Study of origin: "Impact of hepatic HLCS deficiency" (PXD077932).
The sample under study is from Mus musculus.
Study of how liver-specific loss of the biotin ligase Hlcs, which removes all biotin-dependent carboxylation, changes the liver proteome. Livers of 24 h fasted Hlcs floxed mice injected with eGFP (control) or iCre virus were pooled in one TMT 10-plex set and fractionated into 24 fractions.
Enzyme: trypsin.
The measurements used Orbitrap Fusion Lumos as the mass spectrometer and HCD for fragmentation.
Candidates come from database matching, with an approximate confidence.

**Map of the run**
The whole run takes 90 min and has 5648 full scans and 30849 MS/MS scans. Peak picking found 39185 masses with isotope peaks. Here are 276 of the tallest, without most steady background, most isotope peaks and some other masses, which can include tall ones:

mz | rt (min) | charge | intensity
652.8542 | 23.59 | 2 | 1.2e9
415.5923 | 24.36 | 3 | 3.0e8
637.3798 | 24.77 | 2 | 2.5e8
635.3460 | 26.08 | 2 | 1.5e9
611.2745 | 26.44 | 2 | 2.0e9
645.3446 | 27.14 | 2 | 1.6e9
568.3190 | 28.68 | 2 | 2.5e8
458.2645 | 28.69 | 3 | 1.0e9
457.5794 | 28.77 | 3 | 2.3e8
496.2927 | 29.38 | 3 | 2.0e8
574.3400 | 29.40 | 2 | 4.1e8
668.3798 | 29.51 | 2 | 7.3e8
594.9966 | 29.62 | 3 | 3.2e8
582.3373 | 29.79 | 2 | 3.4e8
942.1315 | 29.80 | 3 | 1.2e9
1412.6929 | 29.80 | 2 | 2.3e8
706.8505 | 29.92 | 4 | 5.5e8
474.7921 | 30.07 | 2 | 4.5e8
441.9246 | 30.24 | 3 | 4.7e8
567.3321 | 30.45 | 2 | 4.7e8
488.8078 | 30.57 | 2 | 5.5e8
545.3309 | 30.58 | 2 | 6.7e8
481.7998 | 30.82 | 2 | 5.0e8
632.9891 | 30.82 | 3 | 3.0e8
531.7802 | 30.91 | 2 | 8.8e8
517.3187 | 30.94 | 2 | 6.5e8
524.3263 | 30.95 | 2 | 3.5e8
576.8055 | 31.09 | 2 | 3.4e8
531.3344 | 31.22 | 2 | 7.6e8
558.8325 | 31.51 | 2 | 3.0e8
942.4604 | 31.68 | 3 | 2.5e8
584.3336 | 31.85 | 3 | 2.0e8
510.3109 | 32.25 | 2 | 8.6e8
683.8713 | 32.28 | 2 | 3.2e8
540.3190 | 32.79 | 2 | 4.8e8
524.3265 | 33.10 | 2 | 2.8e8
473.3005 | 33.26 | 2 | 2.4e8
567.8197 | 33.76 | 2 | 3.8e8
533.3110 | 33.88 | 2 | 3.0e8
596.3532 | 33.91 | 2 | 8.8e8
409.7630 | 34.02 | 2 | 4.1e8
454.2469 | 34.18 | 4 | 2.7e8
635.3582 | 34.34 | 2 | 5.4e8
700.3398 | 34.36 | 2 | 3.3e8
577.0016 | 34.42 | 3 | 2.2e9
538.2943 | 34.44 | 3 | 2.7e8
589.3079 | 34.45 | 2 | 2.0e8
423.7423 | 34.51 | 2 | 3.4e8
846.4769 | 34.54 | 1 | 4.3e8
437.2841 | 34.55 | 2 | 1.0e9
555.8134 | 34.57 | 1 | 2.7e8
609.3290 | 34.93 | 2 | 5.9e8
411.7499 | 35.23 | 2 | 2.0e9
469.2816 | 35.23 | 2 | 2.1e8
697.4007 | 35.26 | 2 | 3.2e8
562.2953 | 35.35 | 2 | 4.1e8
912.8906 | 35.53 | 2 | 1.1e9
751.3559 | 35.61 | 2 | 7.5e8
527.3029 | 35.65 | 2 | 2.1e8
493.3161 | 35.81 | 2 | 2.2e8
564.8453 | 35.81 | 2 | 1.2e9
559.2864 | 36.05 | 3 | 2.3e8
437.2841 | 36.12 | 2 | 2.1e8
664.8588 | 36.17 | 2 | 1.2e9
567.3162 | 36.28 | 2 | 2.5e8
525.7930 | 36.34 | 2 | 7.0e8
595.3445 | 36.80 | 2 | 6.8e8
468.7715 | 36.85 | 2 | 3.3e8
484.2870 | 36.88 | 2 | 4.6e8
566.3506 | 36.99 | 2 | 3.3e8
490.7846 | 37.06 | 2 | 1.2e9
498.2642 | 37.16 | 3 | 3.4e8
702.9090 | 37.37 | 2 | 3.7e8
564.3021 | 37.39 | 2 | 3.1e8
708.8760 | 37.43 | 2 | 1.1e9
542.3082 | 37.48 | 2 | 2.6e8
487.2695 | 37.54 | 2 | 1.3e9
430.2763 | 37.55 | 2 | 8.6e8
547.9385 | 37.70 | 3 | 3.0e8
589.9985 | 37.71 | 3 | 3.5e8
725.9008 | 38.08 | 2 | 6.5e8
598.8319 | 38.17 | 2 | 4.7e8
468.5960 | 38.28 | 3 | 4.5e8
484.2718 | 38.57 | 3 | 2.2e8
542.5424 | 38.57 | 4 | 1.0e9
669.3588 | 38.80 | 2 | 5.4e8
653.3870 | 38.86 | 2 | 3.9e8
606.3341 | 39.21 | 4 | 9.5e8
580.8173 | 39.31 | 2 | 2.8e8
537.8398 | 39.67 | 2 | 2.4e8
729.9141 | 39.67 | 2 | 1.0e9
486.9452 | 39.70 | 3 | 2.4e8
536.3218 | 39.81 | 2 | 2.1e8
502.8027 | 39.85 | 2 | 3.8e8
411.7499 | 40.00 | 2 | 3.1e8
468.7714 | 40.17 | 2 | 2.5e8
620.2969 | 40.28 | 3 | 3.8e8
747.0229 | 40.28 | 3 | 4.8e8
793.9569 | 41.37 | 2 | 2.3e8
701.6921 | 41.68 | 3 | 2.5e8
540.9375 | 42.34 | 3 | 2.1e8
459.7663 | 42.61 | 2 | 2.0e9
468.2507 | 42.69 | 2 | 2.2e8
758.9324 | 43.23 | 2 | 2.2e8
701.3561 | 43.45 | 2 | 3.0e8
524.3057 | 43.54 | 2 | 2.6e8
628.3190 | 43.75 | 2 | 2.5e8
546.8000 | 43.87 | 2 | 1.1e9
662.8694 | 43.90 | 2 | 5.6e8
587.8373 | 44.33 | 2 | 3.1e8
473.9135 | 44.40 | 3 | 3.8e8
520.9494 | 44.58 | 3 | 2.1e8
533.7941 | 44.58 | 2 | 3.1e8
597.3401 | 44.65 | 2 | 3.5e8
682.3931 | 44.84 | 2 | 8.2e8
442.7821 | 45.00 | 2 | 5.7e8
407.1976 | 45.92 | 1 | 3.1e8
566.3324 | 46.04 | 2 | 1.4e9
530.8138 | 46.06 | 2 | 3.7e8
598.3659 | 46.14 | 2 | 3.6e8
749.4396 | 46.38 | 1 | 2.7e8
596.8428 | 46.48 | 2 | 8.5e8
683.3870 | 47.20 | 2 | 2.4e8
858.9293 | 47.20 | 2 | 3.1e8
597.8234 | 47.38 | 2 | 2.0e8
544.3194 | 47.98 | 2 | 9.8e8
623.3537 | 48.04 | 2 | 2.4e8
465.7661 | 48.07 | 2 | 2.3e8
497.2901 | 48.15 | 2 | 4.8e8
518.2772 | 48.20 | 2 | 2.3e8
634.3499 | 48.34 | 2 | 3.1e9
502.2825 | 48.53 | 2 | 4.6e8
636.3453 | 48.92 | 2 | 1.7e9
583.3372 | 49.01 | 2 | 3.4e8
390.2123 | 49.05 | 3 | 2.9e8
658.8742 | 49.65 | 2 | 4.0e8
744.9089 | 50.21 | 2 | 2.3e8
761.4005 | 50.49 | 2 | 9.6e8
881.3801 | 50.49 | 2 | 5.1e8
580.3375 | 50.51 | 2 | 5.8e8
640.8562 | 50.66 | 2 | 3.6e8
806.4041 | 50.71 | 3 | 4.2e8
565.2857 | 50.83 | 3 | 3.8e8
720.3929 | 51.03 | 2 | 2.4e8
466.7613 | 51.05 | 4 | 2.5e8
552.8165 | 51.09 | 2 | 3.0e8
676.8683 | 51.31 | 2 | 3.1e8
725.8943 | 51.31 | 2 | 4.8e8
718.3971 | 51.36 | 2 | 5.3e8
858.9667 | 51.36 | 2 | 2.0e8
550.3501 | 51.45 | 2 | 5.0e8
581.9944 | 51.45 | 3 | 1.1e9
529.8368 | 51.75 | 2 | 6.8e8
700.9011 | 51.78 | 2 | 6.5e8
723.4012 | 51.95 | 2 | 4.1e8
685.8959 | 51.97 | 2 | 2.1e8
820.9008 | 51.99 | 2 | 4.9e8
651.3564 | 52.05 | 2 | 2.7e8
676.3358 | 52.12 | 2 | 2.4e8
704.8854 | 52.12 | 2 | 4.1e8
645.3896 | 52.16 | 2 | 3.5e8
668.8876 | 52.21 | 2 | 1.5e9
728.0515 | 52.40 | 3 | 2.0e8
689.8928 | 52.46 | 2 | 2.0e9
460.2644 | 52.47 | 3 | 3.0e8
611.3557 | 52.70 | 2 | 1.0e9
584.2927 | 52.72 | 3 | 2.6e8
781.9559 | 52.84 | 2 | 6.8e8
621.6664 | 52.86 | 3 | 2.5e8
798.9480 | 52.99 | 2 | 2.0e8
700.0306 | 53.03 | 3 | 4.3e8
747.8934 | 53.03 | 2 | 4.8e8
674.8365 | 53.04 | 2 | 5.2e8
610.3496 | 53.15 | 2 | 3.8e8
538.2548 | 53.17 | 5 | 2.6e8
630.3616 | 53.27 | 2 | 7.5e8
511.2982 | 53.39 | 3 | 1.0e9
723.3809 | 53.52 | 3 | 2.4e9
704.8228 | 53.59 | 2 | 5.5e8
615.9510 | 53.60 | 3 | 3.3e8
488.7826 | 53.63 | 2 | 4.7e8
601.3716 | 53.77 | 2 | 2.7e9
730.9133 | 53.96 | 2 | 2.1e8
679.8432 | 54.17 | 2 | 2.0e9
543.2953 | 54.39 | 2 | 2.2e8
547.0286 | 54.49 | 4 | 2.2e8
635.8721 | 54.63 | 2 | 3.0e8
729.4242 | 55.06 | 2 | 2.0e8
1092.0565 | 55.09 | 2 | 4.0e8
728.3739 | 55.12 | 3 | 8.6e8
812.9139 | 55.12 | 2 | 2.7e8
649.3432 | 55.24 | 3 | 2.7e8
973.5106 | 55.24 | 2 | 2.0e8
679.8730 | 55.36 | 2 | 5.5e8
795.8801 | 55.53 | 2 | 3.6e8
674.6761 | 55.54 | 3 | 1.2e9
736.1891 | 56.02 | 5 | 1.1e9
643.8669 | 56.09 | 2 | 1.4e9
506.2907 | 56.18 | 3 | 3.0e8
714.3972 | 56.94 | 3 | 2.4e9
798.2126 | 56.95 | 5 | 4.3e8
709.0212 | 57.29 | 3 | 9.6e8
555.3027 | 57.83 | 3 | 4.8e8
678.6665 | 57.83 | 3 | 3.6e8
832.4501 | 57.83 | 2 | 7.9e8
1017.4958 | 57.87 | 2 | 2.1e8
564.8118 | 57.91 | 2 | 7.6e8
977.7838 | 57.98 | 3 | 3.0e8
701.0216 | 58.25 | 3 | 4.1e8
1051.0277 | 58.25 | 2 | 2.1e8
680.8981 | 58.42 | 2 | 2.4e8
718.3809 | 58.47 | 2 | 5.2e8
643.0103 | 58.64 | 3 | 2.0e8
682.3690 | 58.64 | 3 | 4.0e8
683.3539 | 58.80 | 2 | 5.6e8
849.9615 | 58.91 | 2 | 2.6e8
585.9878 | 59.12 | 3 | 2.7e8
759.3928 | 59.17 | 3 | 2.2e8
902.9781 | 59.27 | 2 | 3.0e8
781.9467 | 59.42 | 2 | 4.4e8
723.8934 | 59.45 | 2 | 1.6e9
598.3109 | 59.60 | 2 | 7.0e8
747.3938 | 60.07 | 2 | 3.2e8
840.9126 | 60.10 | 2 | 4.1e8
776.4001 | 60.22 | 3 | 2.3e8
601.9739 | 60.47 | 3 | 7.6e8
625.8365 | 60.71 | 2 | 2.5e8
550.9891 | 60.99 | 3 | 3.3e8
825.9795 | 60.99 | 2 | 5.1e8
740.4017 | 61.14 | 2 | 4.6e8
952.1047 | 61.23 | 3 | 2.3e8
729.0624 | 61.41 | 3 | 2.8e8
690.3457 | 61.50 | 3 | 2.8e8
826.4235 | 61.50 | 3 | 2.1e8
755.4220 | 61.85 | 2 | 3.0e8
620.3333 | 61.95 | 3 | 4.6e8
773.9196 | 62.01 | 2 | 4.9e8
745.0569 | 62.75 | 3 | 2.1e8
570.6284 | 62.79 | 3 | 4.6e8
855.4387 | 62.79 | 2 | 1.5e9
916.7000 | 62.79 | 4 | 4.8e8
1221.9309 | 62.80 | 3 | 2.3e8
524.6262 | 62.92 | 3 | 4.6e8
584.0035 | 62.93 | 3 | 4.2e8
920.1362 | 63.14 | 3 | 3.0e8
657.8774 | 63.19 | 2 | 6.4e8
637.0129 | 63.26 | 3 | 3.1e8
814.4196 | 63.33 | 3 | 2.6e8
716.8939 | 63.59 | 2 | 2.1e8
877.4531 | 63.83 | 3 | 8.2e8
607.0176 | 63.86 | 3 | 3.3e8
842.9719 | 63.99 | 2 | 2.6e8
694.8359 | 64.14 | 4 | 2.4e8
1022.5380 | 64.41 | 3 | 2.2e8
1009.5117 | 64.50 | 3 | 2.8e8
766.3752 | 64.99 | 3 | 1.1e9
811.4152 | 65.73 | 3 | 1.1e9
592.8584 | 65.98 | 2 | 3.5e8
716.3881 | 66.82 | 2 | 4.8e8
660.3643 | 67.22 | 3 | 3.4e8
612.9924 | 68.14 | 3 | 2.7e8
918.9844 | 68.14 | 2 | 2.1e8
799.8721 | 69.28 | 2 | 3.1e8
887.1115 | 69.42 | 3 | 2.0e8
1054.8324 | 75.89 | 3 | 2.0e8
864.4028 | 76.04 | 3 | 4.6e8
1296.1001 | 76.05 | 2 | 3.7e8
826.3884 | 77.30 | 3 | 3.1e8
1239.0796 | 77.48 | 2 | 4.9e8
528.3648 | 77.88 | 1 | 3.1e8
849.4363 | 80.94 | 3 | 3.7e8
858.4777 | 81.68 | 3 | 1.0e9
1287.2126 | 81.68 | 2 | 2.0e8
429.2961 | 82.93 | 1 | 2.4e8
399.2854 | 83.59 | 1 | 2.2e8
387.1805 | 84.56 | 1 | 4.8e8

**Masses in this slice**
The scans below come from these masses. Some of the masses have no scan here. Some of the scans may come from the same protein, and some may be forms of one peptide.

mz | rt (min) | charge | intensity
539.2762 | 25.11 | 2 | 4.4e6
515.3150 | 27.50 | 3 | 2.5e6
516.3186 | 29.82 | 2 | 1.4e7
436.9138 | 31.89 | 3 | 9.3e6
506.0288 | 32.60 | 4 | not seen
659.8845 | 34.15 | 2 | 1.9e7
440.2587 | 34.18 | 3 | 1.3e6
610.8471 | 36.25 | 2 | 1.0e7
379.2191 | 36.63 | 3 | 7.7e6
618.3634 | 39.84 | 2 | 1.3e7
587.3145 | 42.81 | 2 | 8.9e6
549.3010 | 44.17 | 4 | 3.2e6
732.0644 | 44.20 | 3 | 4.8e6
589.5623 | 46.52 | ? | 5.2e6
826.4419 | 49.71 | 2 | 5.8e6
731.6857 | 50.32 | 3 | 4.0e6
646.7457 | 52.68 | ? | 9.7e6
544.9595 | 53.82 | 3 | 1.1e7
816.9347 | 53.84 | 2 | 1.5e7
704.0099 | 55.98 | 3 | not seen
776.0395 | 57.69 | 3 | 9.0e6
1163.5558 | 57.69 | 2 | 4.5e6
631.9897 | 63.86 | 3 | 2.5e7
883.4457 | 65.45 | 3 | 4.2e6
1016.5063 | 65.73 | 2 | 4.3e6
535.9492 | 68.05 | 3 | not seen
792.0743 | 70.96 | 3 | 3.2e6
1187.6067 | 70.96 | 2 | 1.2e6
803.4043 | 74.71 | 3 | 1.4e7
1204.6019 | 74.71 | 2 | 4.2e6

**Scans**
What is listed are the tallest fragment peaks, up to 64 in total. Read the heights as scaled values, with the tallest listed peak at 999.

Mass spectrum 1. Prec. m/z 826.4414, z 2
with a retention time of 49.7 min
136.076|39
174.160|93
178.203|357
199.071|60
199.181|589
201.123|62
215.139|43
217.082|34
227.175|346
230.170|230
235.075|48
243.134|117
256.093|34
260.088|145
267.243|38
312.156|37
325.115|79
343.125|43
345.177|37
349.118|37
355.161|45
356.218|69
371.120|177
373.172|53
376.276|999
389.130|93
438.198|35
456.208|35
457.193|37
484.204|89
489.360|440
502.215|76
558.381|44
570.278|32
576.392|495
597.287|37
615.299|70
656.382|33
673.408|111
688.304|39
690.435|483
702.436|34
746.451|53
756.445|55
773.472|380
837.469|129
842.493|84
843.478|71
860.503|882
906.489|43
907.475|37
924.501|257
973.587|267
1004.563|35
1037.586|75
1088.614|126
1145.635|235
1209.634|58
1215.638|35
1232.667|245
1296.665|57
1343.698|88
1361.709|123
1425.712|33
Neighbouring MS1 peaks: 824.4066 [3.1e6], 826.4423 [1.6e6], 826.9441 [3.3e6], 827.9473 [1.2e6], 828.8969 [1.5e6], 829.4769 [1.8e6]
Peak identities:
376.276 → y(1)
860.503 → y(6)-CH4SO
199.181 → a(2)
576.392 → y(3)
690.435 → y(4)
489.360 → y(2)
773.472 → y(5)-CH4SO
227.175 → b(2)
973.587 → y(7)-CH4SO
924.501 → y(6)
1232.667 → y(10)-CH4SO
1145.635 → y(9)-CH4SO
230.170 → intact tag
260.088 → SGD internal
837.469 → y(5)
1088.614 → y(8)-CH4SO
1361.709 → y(11)-CH4SO
243.134 → LE internal
673.408 → y(4)-NH3
389.130 → ESGD internal
1037.586 → y(7)
615.299 → b(6)
356.218 → b(3)
201.123 → LS internal
199.071 → ES-H2O internal
1209.634 → y(9)
1296.665 → y(10)
373.172 → SGDL internal
235.075 → SM(+15.99) internal
558.381 → y(3)-H2O
906.489 → y(6)-H2O
215.139 → LE-CO internal
597.287 → b(6)-H2O
907.475 → y(6)-NH3
349.118 → SM(+15.99)N internal
217.082 → ES internal
1425.712 → y(11)
Ranking:
#1 LLESGDLSM(+15.99)NSIK(+229.16) [confident]

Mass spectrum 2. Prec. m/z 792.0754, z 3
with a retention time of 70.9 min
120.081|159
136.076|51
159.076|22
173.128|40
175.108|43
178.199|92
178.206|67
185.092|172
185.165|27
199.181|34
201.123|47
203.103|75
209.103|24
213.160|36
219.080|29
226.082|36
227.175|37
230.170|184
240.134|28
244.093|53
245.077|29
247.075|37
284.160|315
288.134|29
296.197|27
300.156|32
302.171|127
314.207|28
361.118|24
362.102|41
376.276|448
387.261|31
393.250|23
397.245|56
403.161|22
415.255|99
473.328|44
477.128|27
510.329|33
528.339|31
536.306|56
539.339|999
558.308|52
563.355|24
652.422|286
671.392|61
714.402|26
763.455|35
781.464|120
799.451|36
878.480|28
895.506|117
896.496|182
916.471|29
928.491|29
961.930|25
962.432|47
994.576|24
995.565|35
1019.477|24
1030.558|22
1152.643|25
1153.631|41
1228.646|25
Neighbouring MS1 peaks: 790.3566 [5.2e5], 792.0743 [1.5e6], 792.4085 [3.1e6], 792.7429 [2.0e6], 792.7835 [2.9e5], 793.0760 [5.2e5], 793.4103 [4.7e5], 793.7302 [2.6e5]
Peak identities:
230.170 → intact tag
671.392 → b(4)
558.308 → b(3)
799.451 → b(5)
916.471 → y(7)
928.491 → b(6)
1228.646 → y(10)
Ranking:
#1 (+229.16)-EQALQEAM(+15.99)AQLEQLELER [fairly confident]

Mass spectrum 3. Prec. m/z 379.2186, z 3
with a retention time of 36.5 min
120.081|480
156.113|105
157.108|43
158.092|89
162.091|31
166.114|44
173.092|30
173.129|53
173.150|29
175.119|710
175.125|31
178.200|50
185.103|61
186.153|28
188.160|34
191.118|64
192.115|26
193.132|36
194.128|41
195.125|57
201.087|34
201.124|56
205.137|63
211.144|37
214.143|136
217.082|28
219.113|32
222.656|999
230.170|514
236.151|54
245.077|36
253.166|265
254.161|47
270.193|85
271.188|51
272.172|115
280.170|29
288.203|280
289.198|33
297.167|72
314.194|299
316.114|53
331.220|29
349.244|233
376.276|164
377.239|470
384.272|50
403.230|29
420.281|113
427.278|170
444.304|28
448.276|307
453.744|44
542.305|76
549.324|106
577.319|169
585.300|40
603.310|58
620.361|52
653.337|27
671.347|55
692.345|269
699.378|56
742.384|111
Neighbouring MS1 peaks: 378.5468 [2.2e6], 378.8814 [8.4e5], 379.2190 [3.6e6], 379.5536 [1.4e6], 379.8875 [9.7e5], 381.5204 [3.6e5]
Peak identities:
222.656 → y(3)++
175.119 → y(1)
230.170 → intact tag
120.081 → F immonium
377.239 → b(1)
448.276 → b(2)
314.194 → y(2)-NH3
692.345 → b(4)
349.244 → a(1)
427.278 → y(3)-NH3
577.319 → b(3)
214.143 → y(3)-NH3++
420.281 → a(2)
742.384 → y(6)-NH3
549.324 → a(3)
158.092 → y(1)-NH3
270.193 → LR internal
542.305 → y(4)-NH3
671.347 → y(5)-NH3
316.114 → AED internal
166.114 → y(2)++
157.108 → y(1)-H2O
245.077 → ED internal
201.087 → AE internal
173.092 → AE-CO internal
280.170 → y(4)++
331.220 → y(2)
217.082 → ED-CO internal
444.304 → y(3)
Ranking:
#1 (+229.16)-FAEDLRR [confident]

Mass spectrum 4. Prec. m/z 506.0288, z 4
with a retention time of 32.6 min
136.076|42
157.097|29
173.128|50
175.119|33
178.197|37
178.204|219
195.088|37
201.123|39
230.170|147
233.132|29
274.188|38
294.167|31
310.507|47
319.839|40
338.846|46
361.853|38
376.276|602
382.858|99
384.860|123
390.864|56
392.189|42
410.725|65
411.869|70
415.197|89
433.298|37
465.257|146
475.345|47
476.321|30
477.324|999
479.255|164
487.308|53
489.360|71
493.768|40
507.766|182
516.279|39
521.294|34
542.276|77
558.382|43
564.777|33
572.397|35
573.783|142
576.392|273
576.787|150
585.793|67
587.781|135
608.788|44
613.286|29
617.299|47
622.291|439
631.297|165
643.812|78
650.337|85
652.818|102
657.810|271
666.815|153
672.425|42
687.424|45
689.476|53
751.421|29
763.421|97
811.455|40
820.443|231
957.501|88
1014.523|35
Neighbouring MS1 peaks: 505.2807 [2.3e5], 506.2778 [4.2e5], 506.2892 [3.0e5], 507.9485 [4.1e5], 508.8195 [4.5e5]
Peak identities:
477.324 → y(2)
376.276 → y(1)
622.291 → b(11)-H2O++
576.392 → y(3)
657.810 → b(12)-H2O++
820.443 → b(7)
507.766 → b(9)++
631.297 → b(11)++
479.255 → b(8)++
666.815 → b(12)++
230.170 → intact tag
587.781 → b(10)++
763.421 → b(6)
957.501 → b(8)
650.337 → b(5)
410.725 → b(7)++
689.476 → y(4)
173.128 → VT-CO internal
338.846 → b(9)+++
558.382 → y(3)-H2O
392.189 → b(10)+++
319.839 → b(8)+++
201.123 → VT internal
195.088 → GH internal
1014.523 → b(9)
521.294 → b(4)
294.167 → b(2)
Ranking:
#1 HRVQELGHGC(+57.02)SALVTK(+229.16) [confident]

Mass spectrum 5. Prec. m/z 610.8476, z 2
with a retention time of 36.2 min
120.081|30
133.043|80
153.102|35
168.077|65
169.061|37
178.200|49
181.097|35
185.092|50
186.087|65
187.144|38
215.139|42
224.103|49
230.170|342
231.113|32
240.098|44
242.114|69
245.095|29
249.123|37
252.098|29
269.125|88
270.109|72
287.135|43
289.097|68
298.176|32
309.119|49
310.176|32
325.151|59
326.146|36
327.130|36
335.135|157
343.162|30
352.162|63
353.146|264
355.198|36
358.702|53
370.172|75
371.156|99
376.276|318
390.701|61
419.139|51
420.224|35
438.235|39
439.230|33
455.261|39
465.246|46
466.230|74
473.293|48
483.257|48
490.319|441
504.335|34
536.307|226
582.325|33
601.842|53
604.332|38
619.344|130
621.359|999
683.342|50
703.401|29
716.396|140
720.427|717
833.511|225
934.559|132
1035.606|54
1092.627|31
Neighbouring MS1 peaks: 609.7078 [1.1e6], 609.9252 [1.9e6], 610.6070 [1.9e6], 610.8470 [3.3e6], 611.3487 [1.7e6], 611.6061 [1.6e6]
Peak identities:
621.359 → y(3)
720.427 → y(4)
490.319 → y(2)
230.170 → intact tag
376.276 → y(1)
833.511 → y(5)
934.559 → y(6)
371.156 → b(4)-NH3
269.125 → b(3)-H2O
370.172 → b(4)-H2O
270.109 → b(3)-NH3
168.077 → b(2)-H2O
186.087 → b(2)
1035.606 → y(7)
601.842 → p-H2O++
473.293 → y(2)-NH3
483.257 → b(5)-H2O
287.135 → b(3)
215.139 → TL internal
604.332 → y(3)-NH3
187.144 → TL-CO internal
169.061 → b(2)-NH3
582.325 → b(6)-H2O
1092.627 → y(8)
703.401 → y(4)-NH3
Ranking:
#1 QGTTLVMNK(+229.16) [confident]

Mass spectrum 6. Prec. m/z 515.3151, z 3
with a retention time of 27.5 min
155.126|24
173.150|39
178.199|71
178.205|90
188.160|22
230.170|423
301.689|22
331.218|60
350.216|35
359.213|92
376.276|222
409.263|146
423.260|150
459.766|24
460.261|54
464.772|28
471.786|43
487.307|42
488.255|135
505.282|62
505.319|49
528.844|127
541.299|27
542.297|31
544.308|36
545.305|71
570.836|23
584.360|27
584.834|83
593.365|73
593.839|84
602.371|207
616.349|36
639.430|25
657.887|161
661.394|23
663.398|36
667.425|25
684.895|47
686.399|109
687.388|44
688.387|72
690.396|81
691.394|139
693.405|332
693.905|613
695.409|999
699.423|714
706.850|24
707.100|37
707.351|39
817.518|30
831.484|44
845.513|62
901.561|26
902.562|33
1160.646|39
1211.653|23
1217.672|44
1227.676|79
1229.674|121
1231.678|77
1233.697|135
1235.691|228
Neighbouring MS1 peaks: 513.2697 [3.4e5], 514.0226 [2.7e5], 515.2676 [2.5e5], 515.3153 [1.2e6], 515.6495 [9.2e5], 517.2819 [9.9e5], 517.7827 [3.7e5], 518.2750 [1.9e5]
Peak identities:
699.423 → y(4)
230.170 → intact tag
376.276 → y(1)
602.371 → y(3)
423.260 → b(3)++
488.255 → b(2)
528.844 → y(5)++
359.213 → b(1)
584.834 → b(6)++
593.365 → y(6)++
845.513 → b(3)
331.218 → a(1)
460.261 → a(2)
505.319 → y(2)
471.786 → b(4)++
487.307 → y(2)-H2O
350.216 → y(4)++
817.518 → a(3)
584.360 → y(3)-H2O
301.689 → y(3)++
Ranking:
#1 (+229.16)-EEK(+229.16)PPEK(+229.16) [confident]

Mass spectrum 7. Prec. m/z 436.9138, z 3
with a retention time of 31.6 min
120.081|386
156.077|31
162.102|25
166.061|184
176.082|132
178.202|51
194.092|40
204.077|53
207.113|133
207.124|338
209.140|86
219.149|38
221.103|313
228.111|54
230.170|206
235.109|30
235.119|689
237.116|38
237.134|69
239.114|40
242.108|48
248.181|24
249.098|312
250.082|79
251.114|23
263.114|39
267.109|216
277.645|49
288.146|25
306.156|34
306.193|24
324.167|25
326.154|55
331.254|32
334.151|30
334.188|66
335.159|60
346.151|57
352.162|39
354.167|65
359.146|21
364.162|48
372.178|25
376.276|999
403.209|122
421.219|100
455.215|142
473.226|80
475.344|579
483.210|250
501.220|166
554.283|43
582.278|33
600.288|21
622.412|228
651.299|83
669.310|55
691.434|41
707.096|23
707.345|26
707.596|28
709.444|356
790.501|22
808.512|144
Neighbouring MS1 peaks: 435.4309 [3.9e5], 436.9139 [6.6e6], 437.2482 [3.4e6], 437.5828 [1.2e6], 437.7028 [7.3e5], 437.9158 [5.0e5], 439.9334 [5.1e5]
Peak identities:
376.276 → y(1)
475.344 → y(2)
120.081 → F immonium
622.412 → y(3)
230.170 → intact tag
403.209 → b(3)-H2O
421.219 → b(3)
335.159 → b(5)-H2O++
669.310 → b(5)-H2O
Ranking:
#1 TYREHFVK(+229.16) [fairly confident]

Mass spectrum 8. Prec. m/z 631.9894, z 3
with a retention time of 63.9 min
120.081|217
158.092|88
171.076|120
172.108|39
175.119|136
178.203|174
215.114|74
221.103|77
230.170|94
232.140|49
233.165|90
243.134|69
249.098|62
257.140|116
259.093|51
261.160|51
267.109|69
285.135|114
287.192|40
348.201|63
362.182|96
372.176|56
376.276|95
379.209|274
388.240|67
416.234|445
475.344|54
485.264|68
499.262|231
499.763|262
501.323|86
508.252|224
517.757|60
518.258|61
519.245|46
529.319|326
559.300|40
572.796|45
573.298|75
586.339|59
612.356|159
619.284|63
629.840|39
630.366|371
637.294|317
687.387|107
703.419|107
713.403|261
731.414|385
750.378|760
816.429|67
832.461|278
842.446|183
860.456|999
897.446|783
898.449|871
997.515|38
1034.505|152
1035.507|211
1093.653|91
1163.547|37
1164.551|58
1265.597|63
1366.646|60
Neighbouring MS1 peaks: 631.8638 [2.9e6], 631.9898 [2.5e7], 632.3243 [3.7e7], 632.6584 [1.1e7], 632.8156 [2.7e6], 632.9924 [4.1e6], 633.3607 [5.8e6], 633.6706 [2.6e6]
Peak identities:
860.456 → b(6)
898.449 → y(7) iso1
897.446 → y(7)
750.378 → y(6)
416.234 → b(2)
731.414 → b(5)
630.366 → b(4)
529.319 → b(3)
637.294 → y(5)
832.461 → a(6)
379.209 → y(3)
499.763 → b(7)++ iso1
713.403 → b(5)-H2O
499.262 → b(7)++
508.252 → y(4)
120.081 → F immonium
842.446 → b(6)-H2O
612.356 → b(4)-H2O
1034.505 → y(8)
175.119 → y(1)
257.140 → HF-CO internal
285.135 → HF internal
703.419 → a(5)
362.182 → y(3)-NH3
230.170 → intact tag
233.165 → FL-CO internal
158.092 → y(1)-NH3
501.323 → a(3)
215.114 → y(2)-NH3
267.109 → EH internal
243.134 → EI internal
388.240 → a(2)
619.284 → y(5)-H2O
249.098 → EH-H2O internal
518.258 → y(8)++ iso1
517.757 → y(8)++
372.176 → LEE internal
259.093 → EE internal
261.160 → FL internal
232.140 → y(2)
519.245 → FLEE internal
572.796 → b(8)++
287.192 → b(1)
997.515 → b(7)
1163.547 → y(9)
Ranking:
#1 (+229.16)-GEITTEHFLEEFGR [confident]

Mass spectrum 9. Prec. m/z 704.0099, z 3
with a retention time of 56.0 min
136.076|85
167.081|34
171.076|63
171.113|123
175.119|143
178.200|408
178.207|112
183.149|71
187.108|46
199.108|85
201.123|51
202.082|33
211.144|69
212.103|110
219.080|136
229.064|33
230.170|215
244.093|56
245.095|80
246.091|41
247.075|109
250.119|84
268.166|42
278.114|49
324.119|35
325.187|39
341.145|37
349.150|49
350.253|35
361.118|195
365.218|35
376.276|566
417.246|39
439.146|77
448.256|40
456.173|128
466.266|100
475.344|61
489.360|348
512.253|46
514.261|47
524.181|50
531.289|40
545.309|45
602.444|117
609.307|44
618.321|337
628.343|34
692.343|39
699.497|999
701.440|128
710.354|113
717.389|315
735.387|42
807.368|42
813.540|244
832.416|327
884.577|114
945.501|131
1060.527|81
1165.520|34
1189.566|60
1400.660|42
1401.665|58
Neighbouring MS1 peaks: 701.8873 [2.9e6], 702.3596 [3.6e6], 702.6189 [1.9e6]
Peak identities:
618.321 → y(5)
832.416 → y(7)
717.389 → y(6)
175.119 → y(1)
945.501 → y(8)
456.173 → PNED internal
171.113 → a(2)
710.354 → b(7)
466.266 → b(5)
199.108 → b(2)
1060.527 → y(9)
1189.566 → y(10)
1401.665 → y(12) iso1
514.261 → y(4)-NH3
512.253 → PLGPM(+15.99) internal
545.309 → b(6)-H2O
609.307 → PPLGPM(+15.99) internal
1400.660 → y(12)
268.166 → a(3)
448.256 → b(5)-H2O
531.289 → y(4)
417.246 → y(3)
692.343 → b(7)-H2O
341.145 → PNE internal
365.218 → PPLG internal
1165.520 → b(11)
Ranking:
#1 TPPLGPM(+15.99)PNEDIDVSNLER [confident]

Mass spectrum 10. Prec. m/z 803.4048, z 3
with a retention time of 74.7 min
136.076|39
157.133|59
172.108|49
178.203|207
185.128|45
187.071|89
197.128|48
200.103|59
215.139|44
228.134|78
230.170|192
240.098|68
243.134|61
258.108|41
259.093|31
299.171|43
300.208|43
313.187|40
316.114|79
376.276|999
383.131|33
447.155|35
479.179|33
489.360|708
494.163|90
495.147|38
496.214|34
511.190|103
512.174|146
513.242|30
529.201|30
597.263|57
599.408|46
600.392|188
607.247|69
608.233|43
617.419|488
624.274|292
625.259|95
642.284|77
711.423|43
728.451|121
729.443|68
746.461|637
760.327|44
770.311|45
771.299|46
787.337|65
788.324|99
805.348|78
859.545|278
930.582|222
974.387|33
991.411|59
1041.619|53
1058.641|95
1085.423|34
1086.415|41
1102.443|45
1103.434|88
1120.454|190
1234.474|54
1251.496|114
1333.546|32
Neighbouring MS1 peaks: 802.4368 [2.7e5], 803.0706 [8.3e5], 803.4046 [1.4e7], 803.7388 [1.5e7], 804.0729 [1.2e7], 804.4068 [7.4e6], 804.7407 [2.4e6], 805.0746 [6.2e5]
Peak identities:
376.276 → y(1)
489.360 → y(2)
746.461 → y(4)
617.419 → y(3)
624.274 → b(7)-H2O
859.545 → y(5)
930.582 → y(6)
230.170 → intact tag
1120.454 → b(11)
600.392 → y(3)-NH3
512.174 → b(6)-NH3
728.451 → y(4)-H2O
1251.496 → b(12)
511.190 → b(6)-H2O
788.324 → b(8)-NH3
625.259 → b(7)-NH3
1058.641 → y(7)
187.071 → b(2)
1103.434 → b(11)-NH3
316.114 → GEE internal
805.348 → b(8)
228.134 → NL internal
642.284 → b(7)
240.098 → EQ-H2O internal
787.337 → b(8)-H2O
243.134 → LE internal
157.133 → AL-CO internal
991.411 → b(10)
200.103 → QA internal
1234.474 → b(12)-NH3
1041.619 → y(7)-NH3
172.108 → QA-CO internal
599.408 → y(3)-H2O
1102.443 → b(11)-H2O
185.128 → AL internal
215.139 → LE-CO internal
299.171 → VQA internal
258.108 → EQ internal
313.187 → QAL internal
136.076 → Y immonium
447.155 → GEEM internal
479.179 → YGEE internal
974.387 → b(10)-NH3
1333.546 → b(13)-NH3
259.093 → EE internal
529.201 → b(6)
Ranking:
#1 EGGGNNLYGEEMVQALEQLK(+229.16) [confident]

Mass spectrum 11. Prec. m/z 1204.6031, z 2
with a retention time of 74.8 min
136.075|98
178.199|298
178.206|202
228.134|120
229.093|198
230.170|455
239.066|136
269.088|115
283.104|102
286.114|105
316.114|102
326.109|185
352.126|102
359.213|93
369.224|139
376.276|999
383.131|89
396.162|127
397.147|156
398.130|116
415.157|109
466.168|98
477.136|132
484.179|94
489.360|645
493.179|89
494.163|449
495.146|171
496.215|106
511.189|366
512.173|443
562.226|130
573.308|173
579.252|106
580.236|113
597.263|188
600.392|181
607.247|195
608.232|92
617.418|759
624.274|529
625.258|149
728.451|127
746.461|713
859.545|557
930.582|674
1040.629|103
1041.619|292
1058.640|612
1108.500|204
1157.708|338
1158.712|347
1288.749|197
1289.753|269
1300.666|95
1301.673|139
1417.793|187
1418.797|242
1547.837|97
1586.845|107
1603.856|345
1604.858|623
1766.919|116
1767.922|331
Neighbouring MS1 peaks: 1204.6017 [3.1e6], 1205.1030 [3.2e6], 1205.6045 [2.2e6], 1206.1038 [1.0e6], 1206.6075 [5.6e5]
The same neutral mass as scan 10, in a different charge state and at about the same time. The peaks in common include scan 10's y(1), y(2), y(3), y(4), y(5), y(6) and y(7).
Peak identities:
376.276 → y(1)
617.418 → y(3)
746.461 → y(4)
930.582 → y(6)
489.360 → y(2)
1604.858 → y(12) iso1
1058.640 → y(7)
859.545 → y(5)
624.274 → b(7)-H2O
230.170 → intact tag
512.173 → b(6)-NH3
511.189 → b(6)-H2O
1158.712 → y(8) iso1
1603.856 → y(12)
1157.708 → y(8)
1041.619 → y(7)-NH3
1289.753 → y(9) iso1
1418.797 → y(10) iso1
229.093 → NN internal
1288.749 → y(9)
1417.793 → y(10)
600.392 → y(3)-NH3
397.147 → b(5)-H2O
625.258 → b(7)-NH3
728.451 → y(4)-H2O
228.134 → NL internal
398.130 → b(5)-NH3
1766.919 → y(13)
415.157 → b(5)
286.114 → GNN internal
1040.629 → y(7)-H2O
316.114 → GEE internal
283.104 → b(4)-H2O
136.075 → Y immonium
Ranking:
#1 EGGGNNLYGEEMVQALEQLK(+229.16) [confident]

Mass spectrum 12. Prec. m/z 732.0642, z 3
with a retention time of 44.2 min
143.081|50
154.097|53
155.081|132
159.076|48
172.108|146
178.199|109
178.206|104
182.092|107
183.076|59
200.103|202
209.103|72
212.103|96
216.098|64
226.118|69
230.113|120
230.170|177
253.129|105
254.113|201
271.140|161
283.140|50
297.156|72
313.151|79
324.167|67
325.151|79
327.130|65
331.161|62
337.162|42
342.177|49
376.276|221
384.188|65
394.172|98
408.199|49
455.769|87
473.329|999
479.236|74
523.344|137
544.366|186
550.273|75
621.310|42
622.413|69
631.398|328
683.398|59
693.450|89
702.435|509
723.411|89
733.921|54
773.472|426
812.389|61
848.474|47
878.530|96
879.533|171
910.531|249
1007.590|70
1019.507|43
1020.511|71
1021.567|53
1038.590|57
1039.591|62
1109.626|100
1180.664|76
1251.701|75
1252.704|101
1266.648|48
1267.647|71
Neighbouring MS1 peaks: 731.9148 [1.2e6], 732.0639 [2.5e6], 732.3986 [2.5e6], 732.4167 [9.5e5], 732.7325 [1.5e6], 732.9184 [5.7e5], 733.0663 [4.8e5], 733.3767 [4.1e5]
Peak identities:
473.329 → y(2)
702.435 → y(5)
773.472 → y(6)
631.398 → y(4)
910.531 → y(7)
376.276 → y(1)
200.103 → b(2)
254.113 → b(3)-NH3
544.366 → y(3)
230.170 → intact tag
271.140 → b(3)
172.108 → a(2)
230.113 → TQ internal
182.092 → b(2)-H2O
253.129 → b(3)-H2O
1252.704 → y(11) iso1
1109.626 → y(9)
212.103 → TQ-H2O internal
455.769 → y(7)++
325.151 → b(4)-NH3
313.151 → TQT-H2O internal
1180.664 → y(10)
1251.701 → y(11)
209.103 → HA internal
1267.647 → b(14)-H2O iso1
324.167 → b(4)-H2O
1039.591 → y(8) iso1
331.161 → TQT internal
812.389 → b(9)-H2O
183.076 → b(2)-NH3
1038.590 → y(8)
1021.567 → y(8)-NH3
143.081 → AA internal
408.199 → AAQH internal
342.177 → b(4)
159.076 → AS internal
1266.648 → b(14)-H2O
337.162 → AQH internal
Ranking:
#1 QAAASATQTIAAAQHAASAPK(+229.16) [confident]

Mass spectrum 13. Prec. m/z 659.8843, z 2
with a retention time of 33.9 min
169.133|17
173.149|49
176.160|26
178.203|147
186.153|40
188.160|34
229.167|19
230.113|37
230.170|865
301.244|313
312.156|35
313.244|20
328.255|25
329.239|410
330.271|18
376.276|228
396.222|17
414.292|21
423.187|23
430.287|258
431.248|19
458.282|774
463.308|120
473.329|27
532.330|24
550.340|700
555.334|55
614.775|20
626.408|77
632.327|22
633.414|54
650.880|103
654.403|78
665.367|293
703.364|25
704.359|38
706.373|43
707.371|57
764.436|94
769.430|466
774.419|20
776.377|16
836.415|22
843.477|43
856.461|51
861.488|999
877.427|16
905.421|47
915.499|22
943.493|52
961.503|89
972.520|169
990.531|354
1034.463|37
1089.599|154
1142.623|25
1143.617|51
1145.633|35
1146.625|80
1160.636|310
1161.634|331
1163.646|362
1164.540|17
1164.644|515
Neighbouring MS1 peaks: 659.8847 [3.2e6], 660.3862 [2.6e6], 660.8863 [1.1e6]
Peak identities:
861.488 → y(6)
230.170 → intact tag
458.282 → b(2)
550.340 → y(3)
769.430 → b(5)
329.239 → b(1)
990.531 → y(7)
301.244 → a(1)
665.367 → y(4)
430.287 → a(2)
376.276 → y(1)
972.520 → y(7)-H2O
463.308 → y(2)
650.880 → p-H2O++
764.436 → y(5)
654.403 → b(4)
626.408 → a(4)
555.334 → b(3)
943.493 → b(7)
856.461 → b(6)
843.477 → y(6)-H2O
312.156 → PVD internal
532.330 → y(3)-H2O
915.499 → a(7)
431.248 → y(6)++
Ranking:
#1 (+229.16)-VEPVDSSK(+229.16) [confident]

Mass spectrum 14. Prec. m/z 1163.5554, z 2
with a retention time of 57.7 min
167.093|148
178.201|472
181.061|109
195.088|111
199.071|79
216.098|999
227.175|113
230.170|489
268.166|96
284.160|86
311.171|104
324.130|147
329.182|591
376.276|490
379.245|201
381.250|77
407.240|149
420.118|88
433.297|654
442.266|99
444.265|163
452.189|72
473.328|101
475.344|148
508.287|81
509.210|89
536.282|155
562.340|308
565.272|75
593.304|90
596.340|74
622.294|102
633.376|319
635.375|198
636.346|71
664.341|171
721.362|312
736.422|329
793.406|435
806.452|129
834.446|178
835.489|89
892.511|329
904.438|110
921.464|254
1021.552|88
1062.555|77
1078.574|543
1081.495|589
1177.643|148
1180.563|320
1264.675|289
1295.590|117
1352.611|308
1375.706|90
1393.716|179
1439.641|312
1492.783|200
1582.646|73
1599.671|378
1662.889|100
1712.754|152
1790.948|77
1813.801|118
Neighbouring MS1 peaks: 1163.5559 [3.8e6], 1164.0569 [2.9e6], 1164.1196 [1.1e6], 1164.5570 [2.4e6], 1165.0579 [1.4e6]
Peak identities:
216.098 → b(2)
433.297 → y(2)
329.182 → b(3)
1081.495 → y(7)
376.276 → y(1)
230.170 → intact tag
793.406 → y(5)
1599.671 → y(12)
1180.563 → y(8)
633.376 → y(4)
1439.641 → y(11)
562.340 → y(3)
1352.611 → y(10)
921.464 → y(6)
1712.754 → y(13)
1813.801 → y(14)
1295.590 → y(9)
227.175 → LL internal
904.438 → y(6)-NH3
311.171 → b(3)-H2O
442.266 → b(4)
420.118 → C(+57.02)SGD internal
199.071 → b(2)-NH3
596.340 → b(6)-H2O
1582.646 → y(12)-NH3
Ranking:
#1 SQLLATLC(+57.02)SGDVC(+57.02)QC(+57.02)AEGK(+229.16) [confident]

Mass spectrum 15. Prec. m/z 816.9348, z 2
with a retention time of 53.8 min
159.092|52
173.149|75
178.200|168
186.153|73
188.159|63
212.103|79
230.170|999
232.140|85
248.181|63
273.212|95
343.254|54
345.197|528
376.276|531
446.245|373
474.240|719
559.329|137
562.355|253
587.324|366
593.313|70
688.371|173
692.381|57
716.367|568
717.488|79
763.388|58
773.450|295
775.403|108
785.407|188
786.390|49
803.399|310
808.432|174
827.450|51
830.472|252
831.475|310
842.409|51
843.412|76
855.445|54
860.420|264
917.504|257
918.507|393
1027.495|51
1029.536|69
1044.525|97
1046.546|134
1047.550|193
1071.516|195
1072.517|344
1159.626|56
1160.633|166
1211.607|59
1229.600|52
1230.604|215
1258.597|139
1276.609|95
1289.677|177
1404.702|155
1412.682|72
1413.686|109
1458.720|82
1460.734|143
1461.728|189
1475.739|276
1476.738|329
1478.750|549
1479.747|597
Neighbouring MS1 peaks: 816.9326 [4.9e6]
Peak identities:
230.170 → intact tag
474.240 → b(2)
716.367 → b(4)
376.276 → y(1)
345.197 → b(1)
446.245 → a(2)
587.324 → b(3)
803.399 → b(5)
773.450 → y(4)
860.420 → b(6)
917.504 → y(6)
562.355 → y(2)
830.472 → y(5)
1071.516 → b(8)
688.371 → a(4)
559.329 → a(3)
1046.546 → y(7)
775.403 → a(5)
212.103 → PN internal
1159.626 → y(8)
159.092 → W immonium
842.409 → b(6)-H2O
Ranking:
#1 (+229.16)-DELESGPNWK(+229.16) [confident]

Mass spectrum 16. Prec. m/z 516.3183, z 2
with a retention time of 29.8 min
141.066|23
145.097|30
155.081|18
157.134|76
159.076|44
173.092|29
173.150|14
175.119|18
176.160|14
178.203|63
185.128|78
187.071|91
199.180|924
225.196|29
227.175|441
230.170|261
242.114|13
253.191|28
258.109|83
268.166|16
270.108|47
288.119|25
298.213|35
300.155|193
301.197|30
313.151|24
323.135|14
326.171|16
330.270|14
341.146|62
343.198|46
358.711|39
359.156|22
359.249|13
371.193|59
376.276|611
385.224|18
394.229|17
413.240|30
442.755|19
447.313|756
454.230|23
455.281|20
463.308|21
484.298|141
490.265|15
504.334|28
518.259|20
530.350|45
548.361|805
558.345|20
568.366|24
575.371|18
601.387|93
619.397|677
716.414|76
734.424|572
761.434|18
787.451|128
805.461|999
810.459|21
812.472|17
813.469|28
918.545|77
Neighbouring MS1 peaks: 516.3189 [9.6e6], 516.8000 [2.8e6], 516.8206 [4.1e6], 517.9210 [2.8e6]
Peak identities:
805.461 → y(6)
199.180 → a(2)
548.361 → y(3)
447.313 → y(2)
619.397 → y(4)
376.276 → y(1)
734.424 → y(5)
227.175 → b(2)
230.170 → intact tag
300.155 → LAD internal
787.451 → y(6)-H2O
601.387 → y(4)-H2O
187.071 → AD internal
258.109 → ADA internal
185.128 → LA internal
918.545 → y(7)
157.134 → LA-CO internal
716.414 → y(5)-H2O
371.193 → LADA internal
270.108 → DAT-H2O internal
530.350 → y(3)-H2O
159.076 → AD-CO internal
358.711 → y(5)-H2O++
298.213 → b(3)
301.197 → y(4)-H2O++
145.097 → AT-CO internal
413.240 → b(4)
173.092 → AT internal
288.119 → DAT internal
359.156 → ADAT internal
155.081 → AT-H2O internal
394.229 → y(6)-H2O++
359.249 → y(1)-NH3
Ranking:
#1 ILADATAK(+229.16) [confident]

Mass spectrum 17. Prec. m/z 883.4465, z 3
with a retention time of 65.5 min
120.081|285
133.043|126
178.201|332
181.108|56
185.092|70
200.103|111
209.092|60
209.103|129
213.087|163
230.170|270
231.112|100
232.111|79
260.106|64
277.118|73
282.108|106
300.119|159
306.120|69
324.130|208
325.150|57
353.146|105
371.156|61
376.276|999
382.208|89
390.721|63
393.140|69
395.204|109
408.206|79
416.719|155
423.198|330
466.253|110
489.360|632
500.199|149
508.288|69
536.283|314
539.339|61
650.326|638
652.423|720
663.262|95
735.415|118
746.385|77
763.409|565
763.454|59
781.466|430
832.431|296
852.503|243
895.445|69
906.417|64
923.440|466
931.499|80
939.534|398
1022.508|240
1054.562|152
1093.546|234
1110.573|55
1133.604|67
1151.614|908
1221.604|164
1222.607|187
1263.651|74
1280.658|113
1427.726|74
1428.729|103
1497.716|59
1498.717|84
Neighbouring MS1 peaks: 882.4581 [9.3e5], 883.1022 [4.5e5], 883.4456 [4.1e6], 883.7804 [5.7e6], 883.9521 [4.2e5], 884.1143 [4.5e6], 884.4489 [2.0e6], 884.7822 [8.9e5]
Peak identities:
376.276 → y(1)
1151.614 → y(8)
652.423 → y(3)
650.326 → b(6)
489.360 → y(2)
763.409 → b(7)
923.440 → b(8)
781.466 → y(4)
939.534 → y(6)
423.198 → b(4)
536.283 → b(5)
120.081 → F immonium
230.170 → intact tag
852.503 → y(5)
1022.508 → b(9)
1093.546 → b(10)
324.130 → b(3)
1222.607 → b(11) iso1
1221.604 → b(11)
213.087 → PD internal
300.119 → PDS internal
1054.562 → y(7)
500.199 → PDSAE internal
209.103 → b(2)
133.043 → C(cam) immonium
735.415 → a(7)
1280.658 → y(9)
200.103 → AQ internal
395.204 → a(4)
282.108 → PDS-H2O internal
1428.729 → y(10) iso1
663.262 → PDSAEY internal
382.208 → b(7)++
1498.717 → b(13) iso1
232.111 → C(+57.02)V-CO internal
746.385 → b(7)-NH3
1427.726 → y(10)
277.118 → FE internal
185.092 → PD-CO internal
895.445 → a(8)
306.120 → b(3)-H2O
508.288 → a(5)
1133.604 → y(8)-H2O
906.417 → b(8)-NH3
260.106 → C(+57.02)V internal
371.156 → PDSA internal
1497.716 → b(13)
763.454 → y(4)-H2O
181.108 → a(2)
Ranking:
#1 HADVLNLC(+57.02)VAQFEPDSAEYIK(+229.16) [confident]

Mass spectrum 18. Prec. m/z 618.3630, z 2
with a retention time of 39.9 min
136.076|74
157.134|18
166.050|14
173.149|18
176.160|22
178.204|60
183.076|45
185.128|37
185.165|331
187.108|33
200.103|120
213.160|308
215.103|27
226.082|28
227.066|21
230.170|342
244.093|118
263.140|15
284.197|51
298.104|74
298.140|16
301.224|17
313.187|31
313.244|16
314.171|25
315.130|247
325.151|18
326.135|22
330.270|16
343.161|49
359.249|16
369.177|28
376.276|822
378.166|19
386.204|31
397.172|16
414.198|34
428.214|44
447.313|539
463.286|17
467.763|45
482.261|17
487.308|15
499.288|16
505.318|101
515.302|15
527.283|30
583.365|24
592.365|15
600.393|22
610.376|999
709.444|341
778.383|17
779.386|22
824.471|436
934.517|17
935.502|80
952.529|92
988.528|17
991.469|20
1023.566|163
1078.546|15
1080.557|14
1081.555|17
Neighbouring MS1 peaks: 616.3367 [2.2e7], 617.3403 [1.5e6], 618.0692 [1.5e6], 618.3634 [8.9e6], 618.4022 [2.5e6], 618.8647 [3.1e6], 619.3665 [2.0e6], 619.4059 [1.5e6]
Peak identities:
610.376 → y(3)
376.276 → y(1)
447.313 → y(2)
824.471 → y(5)
230.170 → intact tag
709.444 → y(4)
185.165 → a(2)
213.160 → b(2)
315.130 → AQD internal
1023.566 → y(7)
200.103 → AQ internal
244.093 → QD internal
952.529 → y(6)
935.502 → y(6)-NH3
136.076 → Y immonium
284.197 → b(3)
343.161 → QDV internal
467.763 → y(6)-H2O++
428.214 → LAQD internal
185.128 → LA internal
414.198 → AQDV internal
187.108 → DV-CO internal
313.187 → LAQ internal
527.283 → b(5)
215.103 → DV internal
378.166 → DVY internal
157.134 → LA-CO internal
934.517 → y(6)-H2O
499.288 → a(5)
359.249 → y(1)-NH3
592.365 → y(3)-H2O
263.140 → VY internal
Ranking:
#1 VLAQDVYAK(+229.16) [confident]

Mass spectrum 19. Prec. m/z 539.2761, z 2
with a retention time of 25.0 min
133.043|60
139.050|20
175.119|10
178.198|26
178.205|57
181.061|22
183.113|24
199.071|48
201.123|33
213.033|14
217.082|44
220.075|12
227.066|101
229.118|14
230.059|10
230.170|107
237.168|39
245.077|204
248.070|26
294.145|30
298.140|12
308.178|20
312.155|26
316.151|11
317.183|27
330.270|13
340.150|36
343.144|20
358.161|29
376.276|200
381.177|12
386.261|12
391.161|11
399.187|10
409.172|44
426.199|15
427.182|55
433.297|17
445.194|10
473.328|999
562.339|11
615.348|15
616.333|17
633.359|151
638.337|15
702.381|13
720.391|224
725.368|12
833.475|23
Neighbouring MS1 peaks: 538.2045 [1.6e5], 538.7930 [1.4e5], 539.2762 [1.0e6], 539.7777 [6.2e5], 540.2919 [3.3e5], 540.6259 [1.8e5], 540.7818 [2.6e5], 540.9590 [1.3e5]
Peak identities:
473.328 → y(2)
720.391 → y(4)
245.077 → b(2)
376.276 → y(1)
633.359 → y(3)
230.170 → intact tag
227.066 → b(2)-H2O
133.043 → C(cam) immonium
427.182 → b(4)-H2O
217.082 → a(2)
340.150 → b(3)-H2O
201.123 → LS internal
358.161 → b(3)
248.070 → SC(+57.02) internal
183.113 → LS-H2O internal
833.475 → y(5)
616.333 → y(3)-NH3
615.348 → y(3)-H2O
229.118 → DL internal
702.381 → y(4)-H2O
220.075 → SC(+57.02)-CO internal
298.140 → DLS-H2O internal
316.151 → DLS internal
445.194 → b(4)
230.059 → SC(+57.02)-H2O internal
Ranking:
#1 EDLSC(+57.02)PK(+229.16) [confident]

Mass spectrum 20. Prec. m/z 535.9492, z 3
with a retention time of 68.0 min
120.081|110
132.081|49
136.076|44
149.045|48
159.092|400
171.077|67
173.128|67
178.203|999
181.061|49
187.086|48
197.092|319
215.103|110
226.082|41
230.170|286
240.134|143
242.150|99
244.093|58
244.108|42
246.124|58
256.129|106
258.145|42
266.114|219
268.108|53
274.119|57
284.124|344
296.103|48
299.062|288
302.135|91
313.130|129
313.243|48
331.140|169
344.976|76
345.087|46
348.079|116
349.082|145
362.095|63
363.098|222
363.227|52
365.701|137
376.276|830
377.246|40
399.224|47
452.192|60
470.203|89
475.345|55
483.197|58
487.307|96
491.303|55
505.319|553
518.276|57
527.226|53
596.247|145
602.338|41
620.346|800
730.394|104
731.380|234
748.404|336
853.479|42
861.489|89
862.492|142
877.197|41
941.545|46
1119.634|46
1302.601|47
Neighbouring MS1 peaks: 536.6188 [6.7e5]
Peak identities:
376.276 → y(1)
620.346 → y(3)
505.319 → y(2)
159.092 → W immonium
284.124 → b(3)-H2O
748.404 → y(4)
197.092 → b(2)-H2O
230.170 → intact tag
731.380 → y(4)-NH3
331.140 → SWG internal
240.134 → GSI-H2O internal
365.701 → y(4)-H2O++
313.130 → SWG-H2O internal
215.103 → b(2)
730.394 → y(4)-H2O
242.150 → LQ internal
487.307 → y(2)-H2O
302.135 → b(3)
861.489 → y(5)
470.203 → b(4)-H2O
246.124 → SW-CO internal
244.093 → QD internal
274.119 → SW internal
527.226 → b(5)-H2O
258.145 → GSI internal
244.108 → WG internal
602.338 → y(3)-H2O
Ranking:
#1 (+42.01)-ATSWGSILQDEK(+229.16) [confident]

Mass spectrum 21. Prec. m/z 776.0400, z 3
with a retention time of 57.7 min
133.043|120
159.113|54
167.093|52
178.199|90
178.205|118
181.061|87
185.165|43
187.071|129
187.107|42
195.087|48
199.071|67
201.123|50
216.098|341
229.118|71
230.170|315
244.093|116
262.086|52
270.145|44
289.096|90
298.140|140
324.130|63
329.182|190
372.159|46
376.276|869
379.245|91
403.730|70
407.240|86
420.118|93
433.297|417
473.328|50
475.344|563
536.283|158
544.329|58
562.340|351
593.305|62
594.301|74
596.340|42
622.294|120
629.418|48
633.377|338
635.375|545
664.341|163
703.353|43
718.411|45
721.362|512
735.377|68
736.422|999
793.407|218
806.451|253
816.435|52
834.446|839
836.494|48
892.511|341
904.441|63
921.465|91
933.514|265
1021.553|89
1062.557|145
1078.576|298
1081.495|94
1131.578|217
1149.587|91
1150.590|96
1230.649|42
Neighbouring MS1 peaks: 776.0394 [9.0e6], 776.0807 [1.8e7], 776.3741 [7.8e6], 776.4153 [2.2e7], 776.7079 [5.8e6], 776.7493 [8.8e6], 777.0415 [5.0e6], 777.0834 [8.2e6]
The same neutral mass as scan 14, at another charge and at about the same time. Recurring here: that scan's b(3), y(1), y(2), y(3), y(4), y(5), y(6) and y(7).
Peak identities:
376.276 → y(1)
433.297 → y(2)
562.340 → y(3)
216.098 → b(2)
633.377 → y(4)
230.170 → intact tag
793.407 → y(5)
329.182 → b(3)
133.043 → C(cam) immonium
1081.495 → y(7)
420.118 → C(+57.02)SGD internal
921.465 → y(6)
199.071 → b(2)-NH3
904.441 → y(6)-NH3
544.329 → y(3)-H2O
596.340 → b(6)-H2O
Ranking:
#1 SQLLATLC(+57.02)SGDVC(+57.02)QC(+57.02)AEGK(+229.16) [confident]

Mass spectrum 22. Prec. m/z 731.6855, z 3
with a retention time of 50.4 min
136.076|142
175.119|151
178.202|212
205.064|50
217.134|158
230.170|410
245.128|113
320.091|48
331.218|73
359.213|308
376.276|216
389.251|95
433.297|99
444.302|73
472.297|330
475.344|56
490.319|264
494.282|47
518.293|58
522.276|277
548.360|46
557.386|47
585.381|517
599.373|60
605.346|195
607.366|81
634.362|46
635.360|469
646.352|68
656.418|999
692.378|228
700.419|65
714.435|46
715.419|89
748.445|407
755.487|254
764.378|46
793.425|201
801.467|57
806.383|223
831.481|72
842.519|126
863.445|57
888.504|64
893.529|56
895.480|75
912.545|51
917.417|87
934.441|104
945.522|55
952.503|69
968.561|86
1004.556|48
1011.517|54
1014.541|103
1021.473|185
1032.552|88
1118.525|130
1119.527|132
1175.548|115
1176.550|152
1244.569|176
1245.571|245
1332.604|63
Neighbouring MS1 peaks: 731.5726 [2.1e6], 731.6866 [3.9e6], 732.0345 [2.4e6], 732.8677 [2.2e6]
Peak identities:
635.360 → b(3)
230.170 → intact tag
748.445 → b(4)
359.213 → b(1)
522.276 → b(2)
490.319 → y(2)
692.378 → y(4)
376.276 → y(1)
793.425 → y(5)
605.346 → y(3)
136.076 → Y immonium
607.366 → a(3)
895.480 → b(5)
331.218 → a(1)
831.481 → b(5)-CH4SO
952.503 → b(6)
888.504 → b(6)-CH4SO
320.091 → GM(+15.99)D internal
494.282 → a(2)
Ranking:
#1 (+229.16)-EYLIM(+15.99)GM(+15.99)DGETSDNK(+229.16) [confident]

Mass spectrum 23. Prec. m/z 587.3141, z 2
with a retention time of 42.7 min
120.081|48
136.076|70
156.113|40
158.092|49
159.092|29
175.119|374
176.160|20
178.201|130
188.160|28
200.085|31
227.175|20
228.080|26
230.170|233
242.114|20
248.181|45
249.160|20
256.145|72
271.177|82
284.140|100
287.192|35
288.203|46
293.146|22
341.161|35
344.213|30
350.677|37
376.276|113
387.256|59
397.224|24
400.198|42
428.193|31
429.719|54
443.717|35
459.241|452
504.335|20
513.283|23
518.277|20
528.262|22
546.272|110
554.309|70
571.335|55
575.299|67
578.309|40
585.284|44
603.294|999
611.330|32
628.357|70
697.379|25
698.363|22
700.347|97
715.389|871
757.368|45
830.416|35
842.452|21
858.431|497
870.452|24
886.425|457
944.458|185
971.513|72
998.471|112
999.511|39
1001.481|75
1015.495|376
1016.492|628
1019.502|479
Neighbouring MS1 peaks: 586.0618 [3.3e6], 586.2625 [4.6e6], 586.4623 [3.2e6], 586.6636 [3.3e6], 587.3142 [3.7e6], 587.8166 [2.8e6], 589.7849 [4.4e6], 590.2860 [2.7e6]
Peak identities:
603.294 → b(5)
715.389 → y(6)
858.431 → a(7)
886.425 → b(7)
459.241 → b(3)
175.119 → y(1)
230.170 → intact tag
546.272 → b(4)
284.140 → PW internal
700.347 → b(6)
271.177 → y(2)-NH3
971.513 → a(8)
256.145 → PW-CO internal
628.357 → y(5)
554.309 → y(4)-NH3
575.299 → a(5)
571.335 → y(4)
158.092 → y(1)-NH3
288.203 → y(2)
585.284 → b(5)-H2O
578.309 → p-H2O++
999.511 → b(8)
830.416 → y(7)
287.192 → b(1)
341.161 → GPW internal
611.330 → y(5)-NH3
428.193 → SGPW internal
344.213 → b(2)
159.092 → W immonium
697.379 → y(6)-H2O
397.224 → PWI internal
698.363 → y(6)-NH3
528.262 → b(4)-H2O
242.114 → SGP internal
518.277 → a(4)
Ranking:
#1 (+229.16)-GGDSGPWIR [confident]

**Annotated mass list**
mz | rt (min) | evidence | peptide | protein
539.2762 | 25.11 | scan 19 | EDLSC(+57.02)PK(+229.16) | C4a (or a close relative)
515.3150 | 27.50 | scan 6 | (+229.16)-EEK(+229.16)PPEK(+229.16) | Prrc2c
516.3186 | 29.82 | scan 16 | ILADATAK(+229.16) | Tln1
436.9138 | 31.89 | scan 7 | TYREHFVK(+229.16) | Mrpl38
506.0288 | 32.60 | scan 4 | HRVQELGHGC(+57.02)SALVTK(+229.16) | Tln1
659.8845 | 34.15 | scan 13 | (+229.16)-VEPVDSSK(+229.16) | C4a (or a close relative)
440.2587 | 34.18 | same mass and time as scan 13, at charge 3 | (+229.16)-VEPVDSSK(+229.16) | C4a (or a close relative)
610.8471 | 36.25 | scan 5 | QGTTLVMNK(+229.16) | Gss
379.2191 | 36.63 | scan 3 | (+229.16)-FAEDLRR | C4a (or a close relative)
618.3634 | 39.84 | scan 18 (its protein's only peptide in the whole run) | VLAQDVYAK(+229.16) | Gphn (rests on one peptide)
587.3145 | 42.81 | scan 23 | (+229.16)-GGDSGPWIR | Acad10
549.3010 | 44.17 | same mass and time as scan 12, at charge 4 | QAAASATQTIAAAQHAASAPK(+229.16) | Tln1
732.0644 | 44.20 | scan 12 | QAAASATQTIAAAQHAASAPK(+229.16) | Tln1
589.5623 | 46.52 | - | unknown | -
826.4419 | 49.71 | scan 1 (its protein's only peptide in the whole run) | LLESGDLSM(+15.99)NSIK(+229.16) | Ap3d1 (rests on one peptide)
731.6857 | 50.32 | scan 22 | (+229.16)-EYLIM(+15.99)GM(+15.99)DGETSDNK(+229.16) | C4a (or a close relative)
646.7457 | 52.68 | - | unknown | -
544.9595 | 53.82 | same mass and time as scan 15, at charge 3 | (+229.16)-DELESGPNWK(+229.16) | Icam1
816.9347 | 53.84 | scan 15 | (+229.16)-DELESGPNWK(+229.16) | Icam1
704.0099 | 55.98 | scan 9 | TPPLGPM(+15.99)PNEDIDVSNLER | Mrpl38
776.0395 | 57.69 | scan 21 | SQLLATLC(+57.02)SGDVC(+57.02)QC(+57.02)AEGK(+229.16) | C4a (or a close relative)
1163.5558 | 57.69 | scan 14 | SQLLATLC(+57.02)SGDVC(+57.02)QC(+57.02)AEGK(+229.16) | C4a (or a close relative)
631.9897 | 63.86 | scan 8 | (+229.16)-GEITTEHFLEEFGR | Acad10
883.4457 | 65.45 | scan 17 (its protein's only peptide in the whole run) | HADVLNLC(+57.02)VAQFEPDSAEYIK(+229.16) | Mrps22 (rests on one peptide)
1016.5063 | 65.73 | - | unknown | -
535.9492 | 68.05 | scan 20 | (+42.01)-ATSWGSILQDEK(+229.16) | Gss
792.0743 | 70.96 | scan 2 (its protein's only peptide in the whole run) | (+229.16)-EQALQEAM(+15.99)AQLEQLELER | Swap70 (rests on one peptide)
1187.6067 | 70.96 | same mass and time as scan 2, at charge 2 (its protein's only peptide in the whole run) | (+229.16)-EQALQEAM(+15.99)AQLEQLELER | Swap70 (rests on one peptide)
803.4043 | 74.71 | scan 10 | EGGGNNLYGEEMVQALEQLK(+229.16) | Gss
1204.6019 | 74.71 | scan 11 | EGGGNNLYGEEMVQALEQLK(+229.16) | Gss

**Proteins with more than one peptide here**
- Scans 3, 13, 14, 19, 21 and 22: 5 peptides of Complement C4-A (C4a, A0AAQ4VMX2). These scans cover residues 663-669, 736-742, 781-788, 1566-1584 and 1672-1686 of its 1734 residues. Each could also come from a close relative.
- Scans 4, 12 and 16: 3 peptides of Talin-1 (Tln1, P26039). These scans cover residues 862-869, 923-943 and 1918-1933 of its 2541 residues.
- Scans 5, 10, 11 and 20: 3 peptides of Glutathione synthetase (Gss, P51855). These scans cover residues 2-13, 368-387 and 435-443 of its 474 residues.
- Scans 7 and 9: 2 peptides of Large ribosomal subunit protein mL38 (Mrpl38, Q8K2M0). These scans cover residues 29-47 and 73-80 of its 380 residues.
- Scans 8 and 23: 2 peptides of Acyl-CoA dehydrogenase family member 10 (Acad10, Q8K370). These scans cover residues 82-90 and 94-107 of its 1069 residues.